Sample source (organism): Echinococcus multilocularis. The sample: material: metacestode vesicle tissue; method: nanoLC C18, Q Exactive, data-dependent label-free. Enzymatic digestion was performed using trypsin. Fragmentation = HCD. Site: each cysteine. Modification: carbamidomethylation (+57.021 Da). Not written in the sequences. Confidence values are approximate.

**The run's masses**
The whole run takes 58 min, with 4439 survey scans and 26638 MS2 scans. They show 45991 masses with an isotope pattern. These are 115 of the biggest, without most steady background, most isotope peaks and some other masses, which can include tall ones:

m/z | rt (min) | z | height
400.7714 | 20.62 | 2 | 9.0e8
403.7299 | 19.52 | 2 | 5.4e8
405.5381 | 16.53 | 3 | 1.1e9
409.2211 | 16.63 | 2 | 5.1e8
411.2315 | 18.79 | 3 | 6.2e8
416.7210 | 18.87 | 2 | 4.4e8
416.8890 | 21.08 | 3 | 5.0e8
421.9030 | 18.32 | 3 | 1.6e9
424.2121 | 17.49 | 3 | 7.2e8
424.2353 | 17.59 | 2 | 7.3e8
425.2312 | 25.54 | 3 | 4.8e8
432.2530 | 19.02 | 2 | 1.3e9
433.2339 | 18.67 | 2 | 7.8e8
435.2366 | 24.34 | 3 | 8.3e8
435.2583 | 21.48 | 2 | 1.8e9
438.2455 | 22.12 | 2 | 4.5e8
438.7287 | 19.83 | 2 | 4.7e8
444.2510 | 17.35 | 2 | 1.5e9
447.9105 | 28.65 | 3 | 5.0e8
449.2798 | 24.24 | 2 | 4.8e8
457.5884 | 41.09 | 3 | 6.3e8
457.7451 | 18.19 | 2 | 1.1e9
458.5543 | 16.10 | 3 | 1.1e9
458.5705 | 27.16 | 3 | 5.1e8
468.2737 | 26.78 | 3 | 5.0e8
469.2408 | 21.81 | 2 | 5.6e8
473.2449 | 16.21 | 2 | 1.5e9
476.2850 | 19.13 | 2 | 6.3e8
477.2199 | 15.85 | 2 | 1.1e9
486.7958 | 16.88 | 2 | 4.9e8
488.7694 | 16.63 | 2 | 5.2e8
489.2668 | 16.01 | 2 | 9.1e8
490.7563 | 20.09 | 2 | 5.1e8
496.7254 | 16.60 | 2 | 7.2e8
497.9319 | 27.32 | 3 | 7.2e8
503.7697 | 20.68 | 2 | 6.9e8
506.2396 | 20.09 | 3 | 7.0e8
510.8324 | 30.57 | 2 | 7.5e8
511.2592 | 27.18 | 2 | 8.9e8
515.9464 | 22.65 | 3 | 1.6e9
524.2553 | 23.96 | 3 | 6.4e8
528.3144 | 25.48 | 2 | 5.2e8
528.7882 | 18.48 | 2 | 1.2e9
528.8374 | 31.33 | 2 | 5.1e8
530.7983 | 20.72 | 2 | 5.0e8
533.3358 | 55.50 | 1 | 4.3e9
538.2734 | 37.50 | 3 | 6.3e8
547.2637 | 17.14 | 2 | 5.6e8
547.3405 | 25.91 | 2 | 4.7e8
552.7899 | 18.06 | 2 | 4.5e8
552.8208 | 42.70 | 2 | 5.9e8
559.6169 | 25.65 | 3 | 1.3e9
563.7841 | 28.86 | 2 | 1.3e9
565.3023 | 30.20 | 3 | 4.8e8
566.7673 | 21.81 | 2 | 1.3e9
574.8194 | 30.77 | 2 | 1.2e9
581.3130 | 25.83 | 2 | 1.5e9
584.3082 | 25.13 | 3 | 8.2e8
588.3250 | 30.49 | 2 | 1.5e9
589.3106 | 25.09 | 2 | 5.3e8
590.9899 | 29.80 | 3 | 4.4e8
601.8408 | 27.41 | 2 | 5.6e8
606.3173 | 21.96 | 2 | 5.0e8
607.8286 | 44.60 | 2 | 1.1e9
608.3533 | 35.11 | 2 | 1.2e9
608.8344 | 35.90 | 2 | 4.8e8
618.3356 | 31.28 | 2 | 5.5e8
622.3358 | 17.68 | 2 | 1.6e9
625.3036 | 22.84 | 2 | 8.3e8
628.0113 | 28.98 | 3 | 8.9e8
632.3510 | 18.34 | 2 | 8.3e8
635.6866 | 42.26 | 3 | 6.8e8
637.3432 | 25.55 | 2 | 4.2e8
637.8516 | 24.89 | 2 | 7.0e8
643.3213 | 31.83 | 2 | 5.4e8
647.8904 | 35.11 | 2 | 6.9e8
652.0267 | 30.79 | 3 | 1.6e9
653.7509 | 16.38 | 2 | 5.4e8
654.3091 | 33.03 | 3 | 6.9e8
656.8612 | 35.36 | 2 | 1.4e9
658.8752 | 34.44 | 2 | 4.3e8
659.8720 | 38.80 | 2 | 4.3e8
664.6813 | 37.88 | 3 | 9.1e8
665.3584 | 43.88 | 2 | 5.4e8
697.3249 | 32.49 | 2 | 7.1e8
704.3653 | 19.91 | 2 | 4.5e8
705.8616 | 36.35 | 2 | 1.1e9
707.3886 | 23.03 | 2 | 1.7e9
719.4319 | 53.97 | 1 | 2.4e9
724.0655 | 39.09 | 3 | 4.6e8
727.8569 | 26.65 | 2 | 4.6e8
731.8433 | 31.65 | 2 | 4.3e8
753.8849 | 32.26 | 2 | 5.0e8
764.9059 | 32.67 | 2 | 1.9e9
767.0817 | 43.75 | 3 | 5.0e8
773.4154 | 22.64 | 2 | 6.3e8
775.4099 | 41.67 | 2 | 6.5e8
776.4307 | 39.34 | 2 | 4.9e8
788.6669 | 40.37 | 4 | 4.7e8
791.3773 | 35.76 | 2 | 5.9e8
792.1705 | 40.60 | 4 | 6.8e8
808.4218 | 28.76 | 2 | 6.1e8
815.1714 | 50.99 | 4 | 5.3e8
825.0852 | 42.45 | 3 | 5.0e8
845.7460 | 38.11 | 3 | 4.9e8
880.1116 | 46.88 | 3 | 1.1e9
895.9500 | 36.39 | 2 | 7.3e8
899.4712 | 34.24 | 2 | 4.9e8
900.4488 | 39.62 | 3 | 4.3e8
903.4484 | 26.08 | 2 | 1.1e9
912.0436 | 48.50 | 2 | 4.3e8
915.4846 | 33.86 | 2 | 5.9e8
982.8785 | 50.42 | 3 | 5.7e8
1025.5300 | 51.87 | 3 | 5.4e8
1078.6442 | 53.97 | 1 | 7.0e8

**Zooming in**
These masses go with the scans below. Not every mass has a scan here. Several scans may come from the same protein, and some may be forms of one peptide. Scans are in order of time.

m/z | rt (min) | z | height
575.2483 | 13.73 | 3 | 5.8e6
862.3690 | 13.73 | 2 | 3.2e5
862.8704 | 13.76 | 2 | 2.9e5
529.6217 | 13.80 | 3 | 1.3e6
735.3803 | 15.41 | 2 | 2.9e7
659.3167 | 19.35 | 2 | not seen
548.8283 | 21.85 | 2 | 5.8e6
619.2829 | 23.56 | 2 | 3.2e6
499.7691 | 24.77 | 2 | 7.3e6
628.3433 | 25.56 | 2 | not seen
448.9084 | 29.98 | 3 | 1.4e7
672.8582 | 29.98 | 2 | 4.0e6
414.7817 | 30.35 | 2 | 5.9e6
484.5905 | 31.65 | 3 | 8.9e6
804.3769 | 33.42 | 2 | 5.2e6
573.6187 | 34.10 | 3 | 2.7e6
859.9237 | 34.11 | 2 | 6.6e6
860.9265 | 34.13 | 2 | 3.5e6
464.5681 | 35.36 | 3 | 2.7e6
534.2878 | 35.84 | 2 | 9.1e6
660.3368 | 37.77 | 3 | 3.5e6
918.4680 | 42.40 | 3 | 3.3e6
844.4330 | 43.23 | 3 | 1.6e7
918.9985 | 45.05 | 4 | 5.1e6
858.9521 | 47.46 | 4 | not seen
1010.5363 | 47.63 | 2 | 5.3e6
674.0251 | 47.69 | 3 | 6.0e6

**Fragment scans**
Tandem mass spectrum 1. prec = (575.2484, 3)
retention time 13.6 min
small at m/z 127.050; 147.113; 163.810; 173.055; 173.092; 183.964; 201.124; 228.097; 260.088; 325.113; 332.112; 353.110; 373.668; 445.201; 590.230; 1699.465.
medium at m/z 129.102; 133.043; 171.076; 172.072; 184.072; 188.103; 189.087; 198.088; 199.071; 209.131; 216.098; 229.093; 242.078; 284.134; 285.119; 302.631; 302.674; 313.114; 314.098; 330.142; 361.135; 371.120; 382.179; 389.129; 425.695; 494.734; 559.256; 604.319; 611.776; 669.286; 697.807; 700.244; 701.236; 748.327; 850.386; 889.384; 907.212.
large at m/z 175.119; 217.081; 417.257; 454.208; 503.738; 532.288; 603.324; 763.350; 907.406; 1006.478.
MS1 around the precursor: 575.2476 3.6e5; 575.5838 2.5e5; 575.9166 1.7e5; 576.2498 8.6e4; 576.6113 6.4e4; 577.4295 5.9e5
Best candidate: GGNTGDSEVGSCADGGKR
Assignment confidence: 99%
Runners-up: none found
Marked peaks: 133.043 imm C(cam), 172.072 internal GN, 173.055 internal GD, 175.119 y1, 188.103 internal NT-CO, 189.087 internal SE-CO, 198.088 internal NT-H2O, 199.071 internal SE-H2O, 209.131 y4(2+), 216.098 internal NT, 217.081 internal SE, 229.093 b3, 242.078 internal GDS-H2O, 260.088 internal GDS, 313.114 b4-NH3, 314.098 internal DSE-H2O, 330.142 b4, 332.112 internal DSE, 361.135 internal TGDS, 373.668 y7-NH3(2+), 382.179 y7(2+), 389.129 internal GDSE, 417.257 y4, 425.695 y8(2+), 445.201 y9-H2O(2+), 454.208 y9(2+), 494.734 y10-H2O(2+), 503.738 y10(2+), 532.288 y5, 559.256 y11-H2O(2+), 603.324 y6, 611.776 y12(2+), 669.286 y13(2+), 697.807 y14(2+), 700.244 b8-H2O, 701.236 b8-NH3, 748.327 y15(2+), 763.350 y7, 850.386 y8, 889.384 y9-H2O, 907.406 y9, 1006.478 y10

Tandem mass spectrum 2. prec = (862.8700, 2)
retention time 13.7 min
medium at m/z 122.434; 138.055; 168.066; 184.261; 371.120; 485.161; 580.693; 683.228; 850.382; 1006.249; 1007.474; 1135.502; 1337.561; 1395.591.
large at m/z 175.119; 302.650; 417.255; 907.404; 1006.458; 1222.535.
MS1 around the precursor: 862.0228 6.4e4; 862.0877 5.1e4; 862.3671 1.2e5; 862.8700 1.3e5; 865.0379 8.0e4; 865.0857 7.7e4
Best candidate: GGNTGDSEVGSCADGGKR picked at isotope +1
Assignment confidence: 90%
Runners-up: none found
Marked peaks: 175.119 y1, 417.255 y4, 485.161 b6-NH3, 850.382 y8, 907.404 y9, 1006.458 y10, 1135.502 y11, 1222.535 y12, 1337.561 y13

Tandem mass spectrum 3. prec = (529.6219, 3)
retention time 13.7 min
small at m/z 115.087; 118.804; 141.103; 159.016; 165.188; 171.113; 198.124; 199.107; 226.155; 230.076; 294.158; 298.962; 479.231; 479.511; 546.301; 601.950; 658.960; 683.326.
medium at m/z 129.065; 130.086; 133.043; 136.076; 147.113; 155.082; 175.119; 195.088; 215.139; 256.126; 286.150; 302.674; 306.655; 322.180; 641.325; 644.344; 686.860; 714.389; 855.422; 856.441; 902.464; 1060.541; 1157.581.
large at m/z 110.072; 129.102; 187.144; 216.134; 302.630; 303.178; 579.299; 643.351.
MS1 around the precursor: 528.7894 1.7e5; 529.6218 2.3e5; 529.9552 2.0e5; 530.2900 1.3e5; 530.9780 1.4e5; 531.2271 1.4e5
Best candidate: TLSKPGTSTAPKDQR
Assignment confidence: 99%
Runners-up: none found
Marked peaks: 155.082 internal PG, 175.119 y1, 187.144 a2, 198.124 internal SK-H2O, 215.139 b2, 216.134 internal SK, 226.155 internal KP, 286.150 y2-NH3, 303.178 y2, 322.180 y5(2+), 546.301 y4, 579.299 y11(2+), 643.351 y5, 686.860 y13(2+), 714.389 y6, 856.441 b9-NH3, 902.464 y8, 1060.541 y10, 1157.581 y11

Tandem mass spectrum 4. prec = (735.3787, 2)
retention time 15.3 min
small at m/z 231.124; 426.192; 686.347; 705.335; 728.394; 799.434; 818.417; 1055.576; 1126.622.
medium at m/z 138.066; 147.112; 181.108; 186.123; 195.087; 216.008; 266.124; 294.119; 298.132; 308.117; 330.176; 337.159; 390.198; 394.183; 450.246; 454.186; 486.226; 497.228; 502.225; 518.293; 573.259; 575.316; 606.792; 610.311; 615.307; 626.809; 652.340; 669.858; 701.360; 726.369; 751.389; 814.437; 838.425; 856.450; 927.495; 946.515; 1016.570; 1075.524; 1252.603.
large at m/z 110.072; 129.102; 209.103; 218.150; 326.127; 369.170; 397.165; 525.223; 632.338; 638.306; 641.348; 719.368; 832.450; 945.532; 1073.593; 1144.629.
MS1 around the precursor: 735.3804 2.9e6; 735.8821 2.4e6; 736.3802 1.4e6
Best candidate: no confident match

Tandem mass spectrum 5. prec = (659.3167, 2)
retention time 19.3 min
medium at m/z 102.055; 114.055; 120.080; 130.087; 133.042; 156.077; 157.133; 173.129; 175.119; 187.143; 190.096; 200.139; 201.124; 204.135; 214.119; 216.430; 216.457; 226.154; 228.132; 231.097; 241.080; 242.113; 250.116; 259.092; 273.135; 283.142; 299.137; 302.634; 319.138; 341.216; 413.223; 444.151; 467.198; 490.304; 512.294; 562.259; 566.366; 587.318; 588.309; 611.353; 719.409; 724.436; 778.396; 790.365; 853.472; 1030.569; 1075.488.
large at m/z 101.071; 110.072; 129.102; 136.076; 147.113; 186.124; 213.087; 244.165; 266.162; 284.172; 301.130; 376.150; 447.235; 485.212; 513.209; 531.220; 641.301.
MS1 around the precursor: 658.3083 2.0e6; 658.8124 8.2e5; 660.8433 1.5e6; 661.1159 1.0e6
Best candidate: KDGQVEDANDVK
Assignment confidence: 45%
Runners-up: KAVGDGEEVEER, probability 5%
Marked peaks under the best match: 101.071 imm Q, 102.055 imm E, 129.102 y1-H2O, 130.087 y1-NH3, 147.113 y1, 283.142 b3-H2O, 790.365 y7

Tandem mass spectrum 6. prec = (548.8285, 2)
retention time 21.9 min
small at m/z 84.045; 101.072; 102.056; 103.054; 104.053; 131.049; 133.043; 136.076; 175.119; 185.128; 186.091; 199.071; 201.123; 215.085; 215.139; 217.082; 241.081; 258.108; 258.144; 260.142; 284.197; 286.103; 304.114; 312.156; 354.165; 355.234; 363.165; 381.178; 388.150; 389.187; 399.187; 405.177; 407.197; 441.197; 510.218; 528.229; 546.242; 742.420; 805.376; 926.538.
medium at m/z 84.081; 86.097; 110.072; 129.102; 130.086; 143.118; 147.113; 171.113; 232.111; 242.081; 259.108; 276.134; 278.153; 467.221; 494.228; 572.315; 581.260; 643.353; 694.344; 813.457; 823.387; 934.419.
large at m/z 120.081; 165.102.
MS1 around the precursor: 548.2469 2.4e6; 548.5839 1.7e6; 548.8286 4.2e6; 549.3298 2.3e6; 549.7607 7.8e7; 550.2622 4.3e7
Best candidate: AVIAVAPQTAR
Assignment confidence: 99%
Runners-up: none found
Marked peaks: 84.045 imm Q-NH3, 86.097 imm L/I, 101.072 imm Q, 143.118 a2, 171.113 b2, 175.119 y1, 284.197 b3, 355.234 b4, 572.315 y5, 643.353 y6, 742.420 y7, 813.457 y8, 926.538 y9
Apparently also in the isolation window: FQEISSEMK (2+), giving 147.113 y1, 276.134 b2, 278.153 y2, 405.177 b3, 407.197 y3, 494.228 y4, 581.260 y5, 694.344 y6, 823.387 y7

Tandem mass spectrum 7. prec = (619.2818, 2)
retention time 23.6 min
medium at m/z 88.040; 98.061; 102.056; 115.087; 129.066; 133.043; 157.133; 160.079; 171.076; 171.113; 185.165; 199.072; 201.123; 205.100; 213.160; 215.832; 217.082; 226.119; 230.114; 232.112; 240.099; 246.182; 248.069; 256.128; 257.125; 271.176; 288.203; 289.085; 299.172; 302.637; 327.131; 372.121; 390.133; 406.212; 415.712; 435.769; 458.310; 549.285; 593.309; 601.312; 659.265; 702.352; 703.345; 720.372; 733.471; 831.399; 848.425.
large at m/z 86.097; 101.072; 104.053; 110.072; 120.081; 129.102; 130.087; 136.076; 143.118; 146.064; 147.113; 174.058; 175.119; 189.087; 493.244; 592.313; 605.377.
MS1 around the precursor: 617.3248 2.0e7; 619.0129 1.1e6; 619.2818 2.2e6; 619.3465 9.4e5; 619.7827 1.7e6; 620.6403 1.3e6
Best candidate: [+42.0106]-MDTQQVSCVK
Assignment confidence: 99%
Runners-up: none found
Marked peaks: 88.040 imm D, 101.072 imm Q, 104.053 imm M, 129.102 y1-H2O, 130.087 y1-NH3, 133.043 imm C(cam), 146.064 a1, 147.113 y1, 174.058 b1, 246.182 y2, 289.085 b2, 372.121 b3-H2O, 390.133 b3, 406.212 y3, 415.712 y7-H2O(2+), 493.244 y4, 592.313 y5, 703.345 y6-NH3, 720.372 y6, 831.399 y7-NH3, 848.425 y7

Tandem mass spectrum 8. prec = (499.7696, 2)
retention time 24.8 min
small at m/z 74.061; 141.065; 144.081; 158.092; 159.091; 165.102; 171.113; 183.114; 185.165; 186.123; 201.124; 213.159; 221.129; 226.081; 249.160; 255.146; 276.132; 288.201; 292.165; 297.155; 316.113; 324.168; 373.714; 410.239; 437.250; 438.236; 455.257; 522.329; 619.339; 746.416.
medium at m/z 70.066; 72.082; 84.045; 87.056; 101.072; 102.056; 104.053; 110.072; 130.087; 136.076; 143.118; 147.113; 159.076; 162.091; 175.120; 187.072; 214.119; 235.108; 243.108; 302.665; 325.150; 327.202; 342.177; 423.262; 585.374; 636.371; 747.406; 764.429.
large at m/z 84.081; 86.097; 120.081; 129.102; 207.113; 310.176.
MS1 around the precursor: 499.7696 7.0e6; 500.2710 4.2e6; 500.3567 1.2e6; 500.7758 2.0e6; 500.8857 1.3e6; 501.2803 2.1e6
Best candidate: SFQNVIYK
Assignment confidence: 99%
Runners-up: none found
Marked peaks: 72.082 imm V, 84.045 imm Q-NH3, 84.081 imm K-NH3, 86.097 imm L/I, 87.056 imm N, 101.072 imm Q, 120.081 imm F, 129.102 y1-H2O, 130.087 y1-NH3, 136.076 imm Y, 147.113 y1, 185.165 internal VI-CO, 186.123 internal NV-CO, 207.113 a2, 213.159 internal VI, 214.119 internal NV, 235.108 b2, 243.108 internal QN, 276.132 internal FQ, 292.165 y2-H2O, 310.176 y2, 327.202 internal NVI, 342.177 internal QNV, 423.262 y3, 522.329 y4, 619.339 y5-NH3, 636.371 y5, 747.406 y6-NH3, 764.429 y6

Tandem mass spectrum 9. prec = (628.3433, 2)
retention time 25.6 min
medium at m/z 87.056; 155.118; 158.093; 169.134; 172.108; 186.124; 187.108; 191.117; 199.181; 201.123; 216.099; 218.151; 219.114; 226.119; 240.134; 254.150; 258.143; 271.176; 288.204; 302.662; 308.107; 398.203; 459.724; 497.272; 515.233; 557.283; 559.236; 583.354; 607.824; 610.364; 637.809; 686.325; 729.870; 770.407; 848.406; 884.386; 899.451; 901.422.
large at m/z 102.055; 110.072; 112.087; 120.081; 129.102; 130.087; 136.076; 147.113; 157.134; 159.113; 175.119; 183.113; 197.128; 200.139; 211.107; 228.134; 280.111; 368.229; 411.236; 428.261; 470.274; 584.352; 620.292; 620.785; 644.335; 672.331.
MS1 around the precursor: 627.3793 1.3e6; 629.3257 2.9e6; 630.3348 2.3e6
Best candidate: LLNESDIPPTR picked at isotope +1
Assignment confidence: 20%
Runners-up: PQSSVSERPLR, probability 5%
Marked peaks under the best match: 87.056 imm N, 102.055 imm E, 112.087 imm R-NH3, 158.093 y1-NH3, 175.119 y1, 199.181 a2, 470.274 y4, 557.283 b5, 583.354 y5, 584.352 y5 13C, 672.331 b6

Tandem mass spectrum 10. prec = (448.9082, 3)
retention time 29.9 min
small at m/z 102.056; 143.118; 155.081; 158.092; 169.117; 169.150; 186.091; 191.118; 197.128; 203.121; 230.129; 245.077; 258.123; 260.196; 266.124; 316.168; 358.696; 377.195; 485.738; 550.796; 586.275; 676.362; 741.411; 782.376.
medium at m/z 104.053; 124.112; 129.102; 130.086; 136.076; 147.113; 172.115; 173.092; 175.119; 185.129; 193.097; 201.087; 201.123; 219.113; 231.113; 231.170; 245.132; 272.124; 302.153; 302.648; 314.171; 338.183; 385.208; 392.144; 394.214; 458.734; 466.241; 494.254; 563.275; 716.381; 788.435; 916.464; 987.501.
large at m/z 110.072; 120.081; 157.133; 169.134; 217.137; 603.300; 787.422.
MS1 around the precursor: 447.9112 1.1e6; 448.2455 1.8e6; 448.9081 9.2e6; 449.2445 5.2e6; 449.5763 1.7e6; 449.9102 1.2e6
Best candidate: LMLAEAIHQYR
Assignment confidence: 99%
Runners-up: none found
Marked peaks: 102.056 imm E, 104.053 imm M, 110.072 imm H, 136.076 imm Y, 157.133 internal LA-CO, 158.092 y1-NH3, 173.092 internal AE-CO, 175.119 y1, 185.129 internal LA, 201.087 internal AE, 217.137 a2, 245.132 b2, 266.124 internal HQ, 272.124 internal AEA, 302.153 y4(2+), 314.171 internal LAE, 316.168 internal MLA, 338.183 y2, 358.696 y5(2+), 385.208 internal LAEA, 394.214 y6(2+), 458.734 y7(2+), 466.241 y3, 485.738 y8-NH3(2+), 494.254 y8(2+), 550.796 y9(2+), 586.275 y4-NH3, 603.300 y4, 716.381 y5, 787.422 y6, 916.464 y7, 987.501 y8

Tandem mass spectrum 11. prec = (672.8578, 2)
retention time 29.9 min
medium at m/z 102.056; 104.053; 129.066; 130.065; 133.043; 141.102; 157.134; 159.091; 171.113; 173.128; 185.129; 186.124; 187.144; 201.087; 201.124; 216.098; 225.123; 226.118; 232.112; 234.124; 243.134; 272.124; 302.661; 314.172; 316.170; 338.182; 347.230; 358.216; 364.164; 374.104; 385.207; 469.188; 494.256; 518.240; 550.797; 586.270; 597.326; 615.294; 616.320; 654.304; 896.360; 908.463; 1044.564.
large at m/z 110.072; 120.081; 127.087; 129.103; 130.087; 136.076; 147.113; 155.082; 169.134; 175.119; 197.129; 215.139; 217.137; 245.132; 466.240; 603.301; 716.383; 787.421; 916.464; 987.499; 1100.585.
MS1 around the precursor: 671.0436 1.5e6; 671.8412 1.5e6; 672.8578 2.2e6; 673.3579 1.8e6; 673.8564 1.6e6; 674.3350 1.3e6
Same neutral mass as scan 10, at another charge and at about the same time. Shared peaks include that scan's y3, y4, y5, y6, y7, y8, y8(2+) and y9(2+).
Best candidate: LMLAEAIHQYR
Assignment confidence: 99%
Runners-up: none found
Marked peaks: 102.056 imm E, 104.053 imm M, 110.072 imm H, 136.076 imm Y, 157.134 internal LA-CO, 175.119 y1, 185.129 internal LA, 201.087 internal AE, 217.137 a2, 245.132 b2, 272.124 internal AEA, 314.172 internal LAE, 316.170 internal MLA, 338.182 y2, 358.216 b3, 385.207 internal LAEA, 466.240 y3, 494.256 y8(2+), 550.797 y9(2+), 586.270 y4-NH3, 603.301 y4, 616.320 y10(2+), 716.383 y5, 787.421 y6, 916.464 y7, 987.499 y8, 1100.585 y9

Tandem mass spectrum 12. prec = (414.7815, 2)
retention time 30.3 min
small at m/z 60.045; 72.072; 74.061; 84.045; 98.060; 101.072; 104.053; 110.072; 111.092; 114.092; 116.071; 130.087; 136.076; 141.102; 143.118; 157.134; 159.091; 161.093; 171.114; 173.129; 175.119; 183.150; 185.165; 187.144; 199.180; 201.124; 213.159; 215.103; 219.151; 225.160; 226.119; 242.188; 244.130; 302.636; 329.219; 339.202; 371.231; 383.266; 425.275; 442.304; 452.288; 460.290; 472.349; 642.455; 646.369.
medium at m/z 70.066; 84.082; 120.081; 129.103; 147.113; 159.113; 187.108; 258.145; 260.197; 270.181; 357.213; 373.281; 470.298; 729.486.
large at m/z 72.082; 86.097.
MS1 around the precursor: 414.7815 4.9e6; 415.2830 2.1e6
Best candidate: VSGLVLLK
Assignment confidence: 99%
Runners-up: none found
Marked peaks: 60.045 imm S, 72.082 imm V, 84.082 imm K-NH3, 86.097 imm L/I, 129.103 y1-H2O, 130.087 y1-NH3, 143.118 internal GL-CO, 147.113 y1, 159.113 a2, 171.114 internal GL, 185.165 internal LV-CO, 187.108 b2, 213.159 internal LV, 226.119 b3-H2O, 242.188 y2-H2O, 244.130 b3, 258.145 internal SGL, 260.197 y2, 270.181 internal GLV, 329.219 a4, 339.202 b4-H2O, 357.213 b4, 373.281 y3, 383.266 internal GLVL, 472.349 y4, 642.455 y6, 729.486 y7

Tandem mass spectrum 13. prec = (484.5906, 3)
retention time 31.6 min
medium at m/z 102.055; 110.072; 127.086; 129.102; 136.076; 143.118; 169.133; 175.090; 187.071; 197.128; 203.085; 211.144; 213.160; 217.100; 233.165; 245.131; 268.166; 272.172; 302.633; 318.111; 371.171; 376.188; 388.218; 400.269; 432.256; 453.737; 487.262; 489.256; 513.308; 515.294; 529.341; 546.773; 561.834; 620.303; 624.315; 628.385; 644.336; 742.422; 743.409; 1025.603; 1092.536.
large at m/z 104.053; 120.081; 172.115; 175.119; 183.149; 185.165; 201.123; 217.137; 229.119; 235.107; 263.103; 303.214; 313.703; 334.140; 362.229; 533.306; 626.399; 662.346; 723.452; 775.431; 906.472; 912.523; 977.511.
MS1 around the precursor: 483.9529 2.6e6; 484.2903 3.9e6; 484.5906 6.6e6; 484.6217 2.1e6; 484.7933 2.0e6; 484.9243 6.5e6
Best candidate: VIFDAMLETEKR
Assignment confidence: 99%
Runners-up: none found
Marked peaks: 102.055 imm E, 104.053 imm M, 120.081 imm F, 175.119 y1, 185.165 a2, 213.160 b2, 303.214 y2, 318.111 internal DAM, 334.140 internal FDA, 376.188 internal IFD, 388.218 y6(2+), 432.256 y3, 453.737 y7(2+), 489.256 y8(2+), 515.294 y4-H2O, 533.306 y4, 546.773 y9(2+), 620.303 y10(2+), 644.336 y5-H2O, 662.346 y5, 775.431 y6, 906.472 y7, 977.511 y8, 1092.536 y9
Apparently also in the isolation window: VEVPLGINIDKPR (3+), giving 229.119 b2, 272.172 y2, 400.269 y3, 742.422 y6, 912.523 y8, 1025.603 y9

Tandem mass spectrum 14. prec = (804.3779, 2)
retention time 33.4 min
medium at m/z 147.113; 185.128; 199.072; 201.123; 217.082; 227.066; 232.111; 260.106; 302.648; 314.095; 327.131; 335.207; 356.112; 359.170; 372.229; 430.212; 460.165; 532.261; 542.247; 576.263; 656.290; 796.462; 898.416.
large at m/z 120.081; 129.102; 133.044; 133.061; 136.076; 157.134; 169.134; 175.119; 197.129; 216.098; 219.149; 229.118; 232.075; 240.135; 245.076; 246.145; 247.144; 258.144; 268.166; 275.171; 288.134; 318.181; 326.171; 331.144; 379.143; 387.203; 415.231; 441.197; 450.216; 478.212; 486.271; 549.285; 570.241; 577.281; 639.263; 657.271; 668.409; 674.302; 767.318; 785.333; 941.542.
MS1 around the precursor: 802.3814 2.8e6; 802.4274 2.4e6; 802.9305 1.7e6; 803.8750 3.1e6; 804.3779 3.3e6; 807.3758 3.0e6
Best candidate: VFACVPVEDESQLN picked at isotope +1
Assignment confidence: 85%
Runners-up: none found
Marked peaks: 120.081 imm F, 133.044 imm C(cam), 133.061 y1, 219.149 a2, 229.118 y2-NH3, 246.145 y2, 247.144 b2, 318.181 b3, 326.171 internal PVE, 331.144 internal ACV, 379.143 internal FAC, 441.197 internal PVED, 450.216 a4, 460.165 internal DESQ, 478.212 b4, 549.285 a5, 570.241 internal PVEDE, 577.281 b5, 657.271 internal PVEDES

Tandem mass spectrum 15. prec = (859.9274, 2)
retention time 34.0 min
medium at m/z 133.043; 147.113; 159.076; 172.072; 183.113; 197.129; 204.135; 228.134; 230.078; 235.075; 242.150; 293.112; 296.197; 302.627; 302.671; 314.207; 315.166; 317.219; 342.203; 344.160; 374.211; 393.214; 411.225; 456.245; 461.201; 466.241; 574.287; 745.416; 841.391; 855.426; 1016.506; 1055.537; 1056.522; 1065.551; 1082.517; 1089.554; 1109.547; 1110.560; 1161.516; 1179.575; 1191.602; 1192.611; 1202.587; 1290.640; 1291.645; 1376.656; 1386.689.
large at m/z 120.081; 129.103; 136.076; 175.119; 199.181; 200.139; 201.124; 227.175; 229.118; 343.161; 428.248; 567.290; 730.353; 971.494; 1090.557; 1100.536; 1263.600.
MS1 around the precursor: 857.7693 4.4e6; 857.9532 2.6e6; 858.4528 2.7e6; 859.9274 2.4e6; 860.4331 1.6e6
Best candidate: LDNIYELQYTYQR
Assignment confidence: 99%
Runners-up: none found
Marked peaks: 136.076 imm Y, 175.119 y1, 200.139 internal NI-CO, 201.124 a2, 228.134 internal NI, 229.118 b2, 230.078 internal DN, 242.150 internal LQ, 293.112 internal YE, 315.166 a3, 343.161 b3, 428.248 a4, 456.245 b4, 466.241 y3, 567.290 y4, 730.353 y5, 841.391 y6-NH3, 971.494 y7, 1082.517 y8-H2O, 1100.536 y8, 1263.600 y9

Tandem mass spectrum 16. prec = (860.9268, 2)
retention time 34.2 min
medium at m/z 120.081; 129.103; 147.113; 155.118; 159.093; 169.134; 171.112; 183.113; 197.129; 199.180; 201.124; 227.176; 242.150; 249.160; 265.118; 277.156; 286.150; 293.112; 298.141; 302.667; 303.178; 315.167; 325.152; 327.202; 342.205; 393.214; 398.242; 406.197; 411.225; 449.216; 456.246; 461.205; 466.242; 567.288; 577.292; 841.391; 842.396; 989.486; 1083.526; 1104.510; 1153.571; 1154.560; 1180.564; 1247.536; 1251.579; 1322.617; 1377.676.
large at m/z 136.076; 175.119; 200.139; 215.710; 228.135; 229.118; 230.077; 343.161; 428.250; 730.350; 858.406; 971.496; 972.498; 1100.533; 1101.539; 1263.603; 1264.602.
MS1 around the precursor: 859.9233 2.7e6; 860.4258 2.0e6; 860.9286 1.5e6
Best candidate: LDNIYELQYTYQR picked at isotope +2
Assignment confidence: 99%
Runners-up: none found
Marked peaks: 136.076 imm Y, 175.119 y1, 200.139 internal NI-CO, 201.124 a2, 228.135 internal NI, 229.118 b2, 230.077 internal DN, 242.150 internal LQ, 249.160 internal IY-CO, 265.118 internal YT, 277.156 internal IY, 286.150 y2-NH3, 293.112 internal YE, 303.178 y2, 315.167 a3, 325.152 b3-H2O, 343.161 b3, 406.197 internal IYE, 428.250 a4, 449.216 y3-NH3, 456.246 b4, 466.242 y3, 567.288 y4, 730.350 y5, 841.391 y6-NH3, 842.396 y6-NH3 13C, 858.406 y6, 971.496 y7, 972.498 y7 13C, 989.486 b8, 1100.533 y8, 1101.539 y8 13C, 1263.603 y9, 1264.602 y9 13C

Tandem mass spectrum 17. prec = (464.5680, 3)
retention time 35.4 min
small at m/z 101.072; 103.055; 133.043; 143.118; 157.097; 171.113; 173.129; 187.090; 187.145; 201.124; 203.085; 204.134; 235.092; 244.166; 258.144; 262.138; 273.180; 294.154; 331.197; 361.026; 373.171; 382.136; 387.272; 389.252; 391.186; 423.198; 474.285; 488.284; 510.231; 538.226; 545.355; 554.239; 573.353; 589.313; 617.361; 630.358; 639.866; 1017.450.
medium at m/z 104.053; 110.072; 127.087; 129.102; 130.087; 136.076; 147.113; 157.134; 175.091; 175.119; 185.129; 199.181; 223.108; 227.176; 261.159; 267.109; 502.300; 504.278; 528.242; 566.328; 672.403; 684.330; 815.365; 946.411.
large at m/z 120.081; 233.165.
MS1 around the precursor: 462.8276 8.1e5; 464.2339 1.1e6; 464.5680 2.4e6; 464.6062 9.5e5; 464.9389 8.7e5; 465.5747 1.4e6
Best candidate: unknown

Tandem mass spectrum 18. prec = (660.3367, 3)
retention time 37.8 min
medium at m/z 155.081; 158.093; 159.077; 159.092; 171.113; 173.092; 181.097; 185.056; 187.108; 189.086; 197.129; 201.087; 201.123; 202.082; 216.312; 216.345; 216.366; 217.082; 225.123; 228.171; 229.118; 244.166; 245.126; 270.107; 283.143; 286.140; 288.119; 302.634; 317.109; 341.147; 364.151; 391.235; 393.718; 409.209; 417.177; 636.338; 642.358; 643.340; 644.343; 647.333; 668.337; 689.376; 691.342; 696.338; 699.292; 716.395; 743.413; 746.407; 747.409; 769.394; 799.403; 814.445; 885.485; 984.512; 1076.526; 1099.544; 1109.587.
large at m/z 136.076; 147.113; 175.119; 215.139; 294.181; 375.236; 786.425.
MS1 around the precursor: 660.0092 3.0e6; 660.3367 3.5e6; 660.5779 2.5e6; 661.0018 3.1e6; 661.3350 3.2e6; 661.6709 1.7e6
Best candidate: TGYSAEVNFLTKPFYGGK
Assignment confidence: 60%
Runners-up: none found
Marked peaks: 136.076 imm Y, 147.113 y1, 159.077 b2, 187.108 y2-NH3, 270.107 internal SAE-H2O, 288.119 internal SAE, 636.338 y11(2+), 647.333 b12-H2O(2+), 668.337 y6, 696.338 b13-NH3(2+), 769.394 b14-H2O(2+)

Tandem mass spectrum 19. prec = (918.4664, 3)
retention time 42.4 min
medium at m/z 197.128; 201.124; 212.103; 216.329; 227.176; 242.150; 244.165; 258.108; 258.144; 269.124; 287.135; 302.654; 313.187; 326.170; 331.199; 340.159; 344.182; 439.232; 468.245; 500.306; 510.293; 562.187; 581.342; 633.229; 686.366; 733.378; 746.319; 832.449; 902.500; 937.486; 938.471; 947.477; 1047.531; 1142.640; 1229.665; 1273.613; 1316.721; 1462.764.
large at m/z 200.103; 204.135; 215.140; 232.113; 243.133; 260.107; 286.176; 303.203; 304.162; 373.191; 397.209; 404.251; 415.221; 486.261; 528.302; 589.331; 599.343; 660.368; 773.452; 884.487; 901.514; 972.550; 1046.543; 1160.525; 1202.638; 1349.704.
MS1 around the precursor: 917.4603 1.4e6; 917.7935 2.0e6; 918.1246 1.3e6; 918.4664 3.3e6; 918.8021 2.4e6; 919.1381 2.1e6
Best candidate: LETALASCQADLYSSGIAQLAGQTVGK picked at isotope +1
Assignment confidence: 99%
Runners-up: none found
Marked peaks: 200.103 internal QA, 201.124 internal TV, 204.135 y2, 215.140 a2, 242.150 internal QL, 243.133 b2, 258.144 y5-NH3(2+), 269.124 internal GQT-H2O, 286.176 y3-NH3, 287.135 internal GQT, 303.203 y3, 313.187 internal IAQ, 326.170 b3-H2O, 344.182 b3, 397.209 b4-H2O, 404.251 y4, 415.221 b4, 500.306 a5, 510.293 b5-H2O, 528.302 b5, 589.331 y6, 599.343 b6, 660.368 y7, 686.366 b7, 773.452 y8, 884.487 y9-NH3, 901.514 y9, 972.550 y10, 1160.525 b11, 1273.613 b12, 1316.721 y14, 1462.764 y15-NH3

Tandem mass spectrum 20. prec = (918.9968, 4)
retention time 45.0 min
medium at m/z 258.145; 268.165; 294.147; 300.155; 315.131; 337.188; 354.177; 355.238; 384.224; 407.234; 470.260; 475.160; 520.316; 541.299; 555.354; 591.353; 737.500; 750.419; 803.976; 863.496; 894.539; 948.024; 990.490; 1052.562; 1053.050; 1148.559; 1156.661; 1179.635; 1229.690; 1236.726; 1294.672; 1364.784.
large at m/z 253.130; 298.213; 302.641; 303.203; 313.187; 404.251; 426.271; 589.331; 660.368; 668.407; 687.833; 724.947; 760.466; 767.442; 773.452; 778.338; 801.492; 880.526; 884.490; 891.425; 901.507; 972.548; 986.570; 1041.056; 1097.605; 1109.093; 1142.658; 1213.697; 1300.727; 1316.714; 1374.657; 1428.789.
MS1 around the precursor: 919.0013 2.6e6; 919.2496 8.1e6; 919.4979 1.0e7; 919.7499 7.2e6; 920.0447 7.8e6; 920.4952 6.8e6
Best candidate: IKELAPIRLETALASCQADLYSSGIAQLAGQTVGK
Assignment confidence: 99%
Runners-up: none found
Marked peaks: 258.145 y5-NH3(2+), 300.155 internal ADL, 303.203 y3, 313.187 internal IAQ, 315.131 internal QAD, 384.224 internal AQLA, 404.251 y4, 426.271 internal IAQL, 475.160 internal CQAD, 555.354 b5, 589.331 y6, 660.368 y7, 668.407 b12(2+), 724.947 b13(2+), 760.466 b14(2+), 773.452 y8, 803.976 b15(2+), 884.490 y9-NH3, 901.507 y9, 948.024 b17(2+), 972.548 y10, 1041.056 b19(2+), 1097.605 b20(2+), 1142.658 y12, 1229.690 y13, 1294.672 b24(2+), 1316.714 y14

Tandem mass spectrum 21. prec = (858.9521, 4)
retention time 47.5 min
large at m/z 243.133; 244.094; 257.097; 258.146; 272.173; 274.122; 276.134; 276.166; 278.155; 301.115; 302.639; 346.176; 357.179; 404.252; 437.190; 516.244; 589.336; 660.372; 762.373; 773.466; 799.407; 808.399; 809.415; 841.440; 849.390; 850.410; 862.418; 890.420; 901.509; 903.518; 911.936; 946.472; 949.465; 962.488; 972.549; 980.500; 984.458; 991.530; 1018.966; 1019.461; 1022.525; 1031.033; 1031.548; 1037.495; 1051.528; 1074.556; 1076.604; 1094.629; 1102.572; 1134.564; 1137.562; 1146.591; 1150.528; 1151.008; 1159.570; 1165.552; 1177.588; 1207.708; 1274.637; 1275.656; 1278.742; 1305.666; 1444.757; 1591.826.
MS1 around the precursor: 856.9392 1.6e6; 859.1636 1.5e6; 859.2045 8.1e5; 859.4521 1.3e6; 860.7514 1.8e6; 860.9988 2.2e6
Best candidate: ELAPIRLETALASCQADLYSSGIAQLAGQTVGK picked at isotope +1
Assignment confidence: 90%
Runners-up: none found
Marked peaks: 243.133 b2, 258.146 y5-NH3(2+), 404.252 y4, 589.336 y6, 660.372 y7, 773.466 y8, 901.509 y9, 911.936 b17-NH3(2+), 972.549 y10, 1076.604 b10-H2O, 1094.629 b10, 1165.552 b22-NH3(2+), 1207.708 b11, 1278.742 b12

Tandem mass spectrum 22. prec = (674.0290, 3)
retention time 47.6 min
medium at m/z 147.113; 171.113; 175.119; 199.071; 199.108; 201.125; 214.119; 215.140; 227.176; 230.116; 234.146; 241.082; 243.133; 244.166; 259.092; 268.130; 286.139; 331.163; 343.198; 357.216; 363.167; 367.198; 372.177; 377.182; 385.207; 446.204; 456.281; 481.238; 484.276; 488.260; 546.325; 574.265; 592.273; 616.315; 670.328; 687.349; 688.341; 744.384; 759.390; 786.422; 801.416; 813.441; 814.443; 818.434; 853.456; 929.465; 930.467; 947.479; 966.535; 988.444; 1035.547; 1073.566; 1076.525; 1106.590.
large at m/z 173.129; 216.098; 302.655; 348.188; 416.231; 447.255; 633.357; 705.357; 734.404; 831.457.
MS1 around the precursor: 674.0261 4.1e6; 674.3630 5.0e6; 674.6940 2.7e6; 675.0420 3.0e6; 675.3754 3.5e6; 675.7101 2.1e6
Best candidate: TNFTQLLEELPTSVVNSK
Assignment confidence: 90%
Runners-up: none found
Marked peaks: 147.113 y1, 171.113 internal PT-CO, 199.071 b2-NH3, 199.108 internal PT, 214.119 internal VN, 215.140 internal LE-CO, 216.098 b2, 227.176 internal LL, 234.146 y2, 241.082 internal EE-H2O, 243.133 internal LE, 259.092 internal EE, 268.130 internal PTS-H2O, 286.139 internal PTS, 331.163 y3-NH3, 343.198 internal TQL, 348.188 y3, 363.167 b3, 372.177 internal LEE, 377.182 internal FTQ, 385.207 internal PTSV, 416.231 y8(2+), 446.204 b4-H2O, 447.255 y4, 456.281 internal TQLL, 484.276 internal QLLE, 546.325 y5, 574.265 b5-H2O, 592.273 b5, 633.357 y6, 687.349 b6-H2O, 705.357 b6, 734.404 y7, 801.416 b7-NH3, 813.441 y8-H2O, 818.434 b7, 831.457 y8, 929.465 b8-H2O, 930.467 b8-NH3, 947.479 b8, 1076.525 b9

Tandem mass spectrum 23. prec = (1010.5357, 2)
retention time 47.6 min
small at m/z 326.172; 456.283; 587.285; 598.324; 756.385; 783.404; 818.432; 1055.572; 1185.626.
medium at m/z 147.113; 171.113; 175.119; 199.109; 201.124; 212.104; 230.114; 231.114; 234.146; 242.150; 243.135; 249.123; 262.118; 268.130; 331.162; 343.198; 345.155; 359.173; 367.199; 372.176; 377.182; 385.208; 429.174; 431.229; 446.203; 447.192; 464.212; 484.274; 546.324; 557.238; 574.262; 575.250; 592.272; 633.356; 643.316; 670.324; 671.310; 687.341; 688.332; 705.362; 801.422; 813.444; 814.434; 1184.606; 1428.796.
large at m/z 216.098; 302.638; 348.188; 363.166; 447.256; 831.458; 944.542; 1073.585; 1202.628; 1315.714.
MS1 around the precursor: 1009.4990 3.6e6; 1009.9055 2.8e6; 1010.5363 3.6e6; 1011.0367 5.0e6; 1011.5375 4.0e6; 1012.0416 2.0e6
Same neutral mass as scan 22, in a different charge state and at about the same time. Shared peaks include scan 22's b6, y1, y2, y3, y4, y5, y6 and y8.
Best candidate: TNFTQLLEELPTSVVNSK
Assignment confidence: 99%
Runners-up: none found
Marked peaks: 147.113 y1, 171.113 internal PT-CO, 199.109 internal PT, 212.104 internal TQ-H2O, 216.098 b2, 230.114 internal TQ, 231.114 internal FT-H2O, 234.146 y2, 242.150 internal QL, 243.135 internal LE, 249.123 internal FT, 262.118 internal NF, 331.162 y3-NH3, 343.198 internal TQL, 345.155 b3-H2O, 348.188 y3, 359.173 internal FTQ-H2O, 363.166 b3, 372.176 internal LEE, 377.182 internal FTQ, 385.208 internal PTSV, 446.203 b4-H2O, 447.192 b4-NH3, 447.256 y4, 456.283 internal TQLL, 464.212 b4, 484.274 internal QLLE, 546.324 y5, 574.262 b5-H2O, 575.250 b5-NH3, 592.272 b5, 598.324 internal PTSVVN, 633.356 y6, 687.341 b6-H2O, 688.332 b6-NH3, 705.362 b6, 801.422 b7-NH3, 813.444 y8-H2O, 814.434 y8-NH3, 831.458 y8, 944.542 y9, 1055.572 y10-H2O, 1073.585 y10, 1184.606 y11-H2O, 1202.628 y11, 1315.714 y12, 1428.796 y13

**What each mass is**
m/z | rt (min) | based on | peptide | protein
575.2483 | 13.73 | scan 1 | GGNTGDSEVGSCADGGKR | Cationic amino acid transporter (A0A068YGP3)
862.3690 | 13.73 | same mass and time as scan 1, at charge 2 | GGNTGDSEVGSCADGGKR | Cationic amino acid transporter (A0A068YGP3)
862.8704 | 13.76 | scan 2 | GGNTGDSEVGSCADGGKR picked at isotope +1 | Cationic amino acid transporter (A0A068YGP3)
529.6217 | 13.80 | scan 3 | TLSKPGTSTAPKDQR | Eukaryotic translation initiation factor 3 (A0A087VZ29)
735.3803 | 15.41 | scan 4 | no label | -
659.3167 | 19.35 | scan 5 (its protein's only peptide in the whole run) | KDGQVEDANDVK (only a guess) | RNA binding protein 19 (A0A068Y793), if the peptide is right (rests on one peptide)
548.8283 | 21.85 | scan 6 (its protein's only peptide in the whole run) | AVIAVAPQTAR | Stem cell tumor (A0A087VYH4) (rests on one peptide)
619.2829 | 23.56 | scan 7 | [+42.0106]-MDTQQVSCVK | Eukaryotic translation initiation factor 3 (A0A087VZ29)
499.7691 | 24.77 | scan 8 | SFQNVIYK | Cationic amino acid transporter (A0A068YGP3)
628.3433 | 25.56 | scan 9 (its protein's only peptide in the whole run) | LLNESDIPPTR picked at isotope +1 (only a guess) | Stem cell tumor (A0A087VYH4), if the peptide is right (rests on one peptide)
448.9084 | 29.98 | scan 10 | LMLAEAIHQYR | Eukaryotic translation initiation factor 3 (A0A087VZ29)
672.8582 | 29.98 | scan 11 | LMLAEAIHQYR | Eukaryotic translation initiation factor 3 (A0A087VZ29)
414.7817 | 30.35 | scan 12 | VSGLVLLK | Eukaryotic translation initiation factor 3 (A0A087VZ29)
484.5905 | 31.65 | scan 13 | VIFDAMLETEKR | Eukaryotic translation initiation factor 3 (A0A087VZ29)
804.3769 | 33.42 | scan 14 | VFACVPVEDESQLN picked at isotope +1 | Cationic amino acid transporter (A0A068YGP3)
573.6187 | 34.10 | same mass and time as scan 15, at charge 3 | LDNIYELQYTYQR | Eukaryotic translation initiation factor 3 (A0A087VZ29)
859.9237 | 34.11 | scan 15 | LDNIYELQYTYQR | Eukaryotic translation initiation factor 3 (A0A087VZ29)
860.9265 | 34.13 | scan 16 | LDNIYELQYTYQR picked at isotope +2 | Eukaryotic translation initiation factor 3 (A0A087VZ29)
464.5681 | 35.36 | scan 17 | no label | -
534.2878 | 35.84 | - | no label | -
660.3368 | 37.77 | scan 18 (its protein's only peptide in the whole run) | TGYSAEVNFLTKPFYGGK (uncertain) | Oxysterol-binding protein (A0A068Y1F8), if the peptide is right (rests on one peptide)
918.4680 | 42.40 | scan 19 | LETALASCQADLYSSGIAQLAGQTVGK picked at isotope +1 | Eukaryotic translation initiation factor 3 (A0A087VZ29)
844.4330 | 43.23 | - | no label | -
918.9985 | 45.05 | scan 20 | IKELAPIRLETALASCQADLYSSGIAQLAGQTVGK | Eukaryotic translation initiation factor 3 (A0A087VZ29)
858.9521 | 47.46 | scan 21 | ELAPIRLETALASCQADLYSSGIAQLAGQTVGK picked at isotope +1 | Eukaryotic translation initiation factor 3 (A0A087VZ29)
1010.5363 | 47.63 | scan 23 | TNFTQLLEELPTSVVNSK | Eukaryotic translation initiation factor 3 (A0A087VZ29)
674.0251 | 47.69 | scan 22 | TNFTQLLEELPTSVVNSK | Eukaryotic translation initiation factor 3 (A0A087VZ29)

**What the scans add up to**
- Scans 1, 2, 8 and 14: 3 peptides of Cationic amino acid transporter (EmuJ_000914100, A0A068YGP3). These scans cover residues 2-19, 432-439 and 447-460 of its 460 residues.
- Scans 3, 7, 10, 11, 12, 13, 15, 16, 19, 20, 21, 22 and 23: 10 peptides of Eukaryotic translation initiation factor 3 (EmuJ_000117100, A0A087VZ29). These scans cover residues 1-18, 145-156, 181-198 and 249-322 of its 332 residues.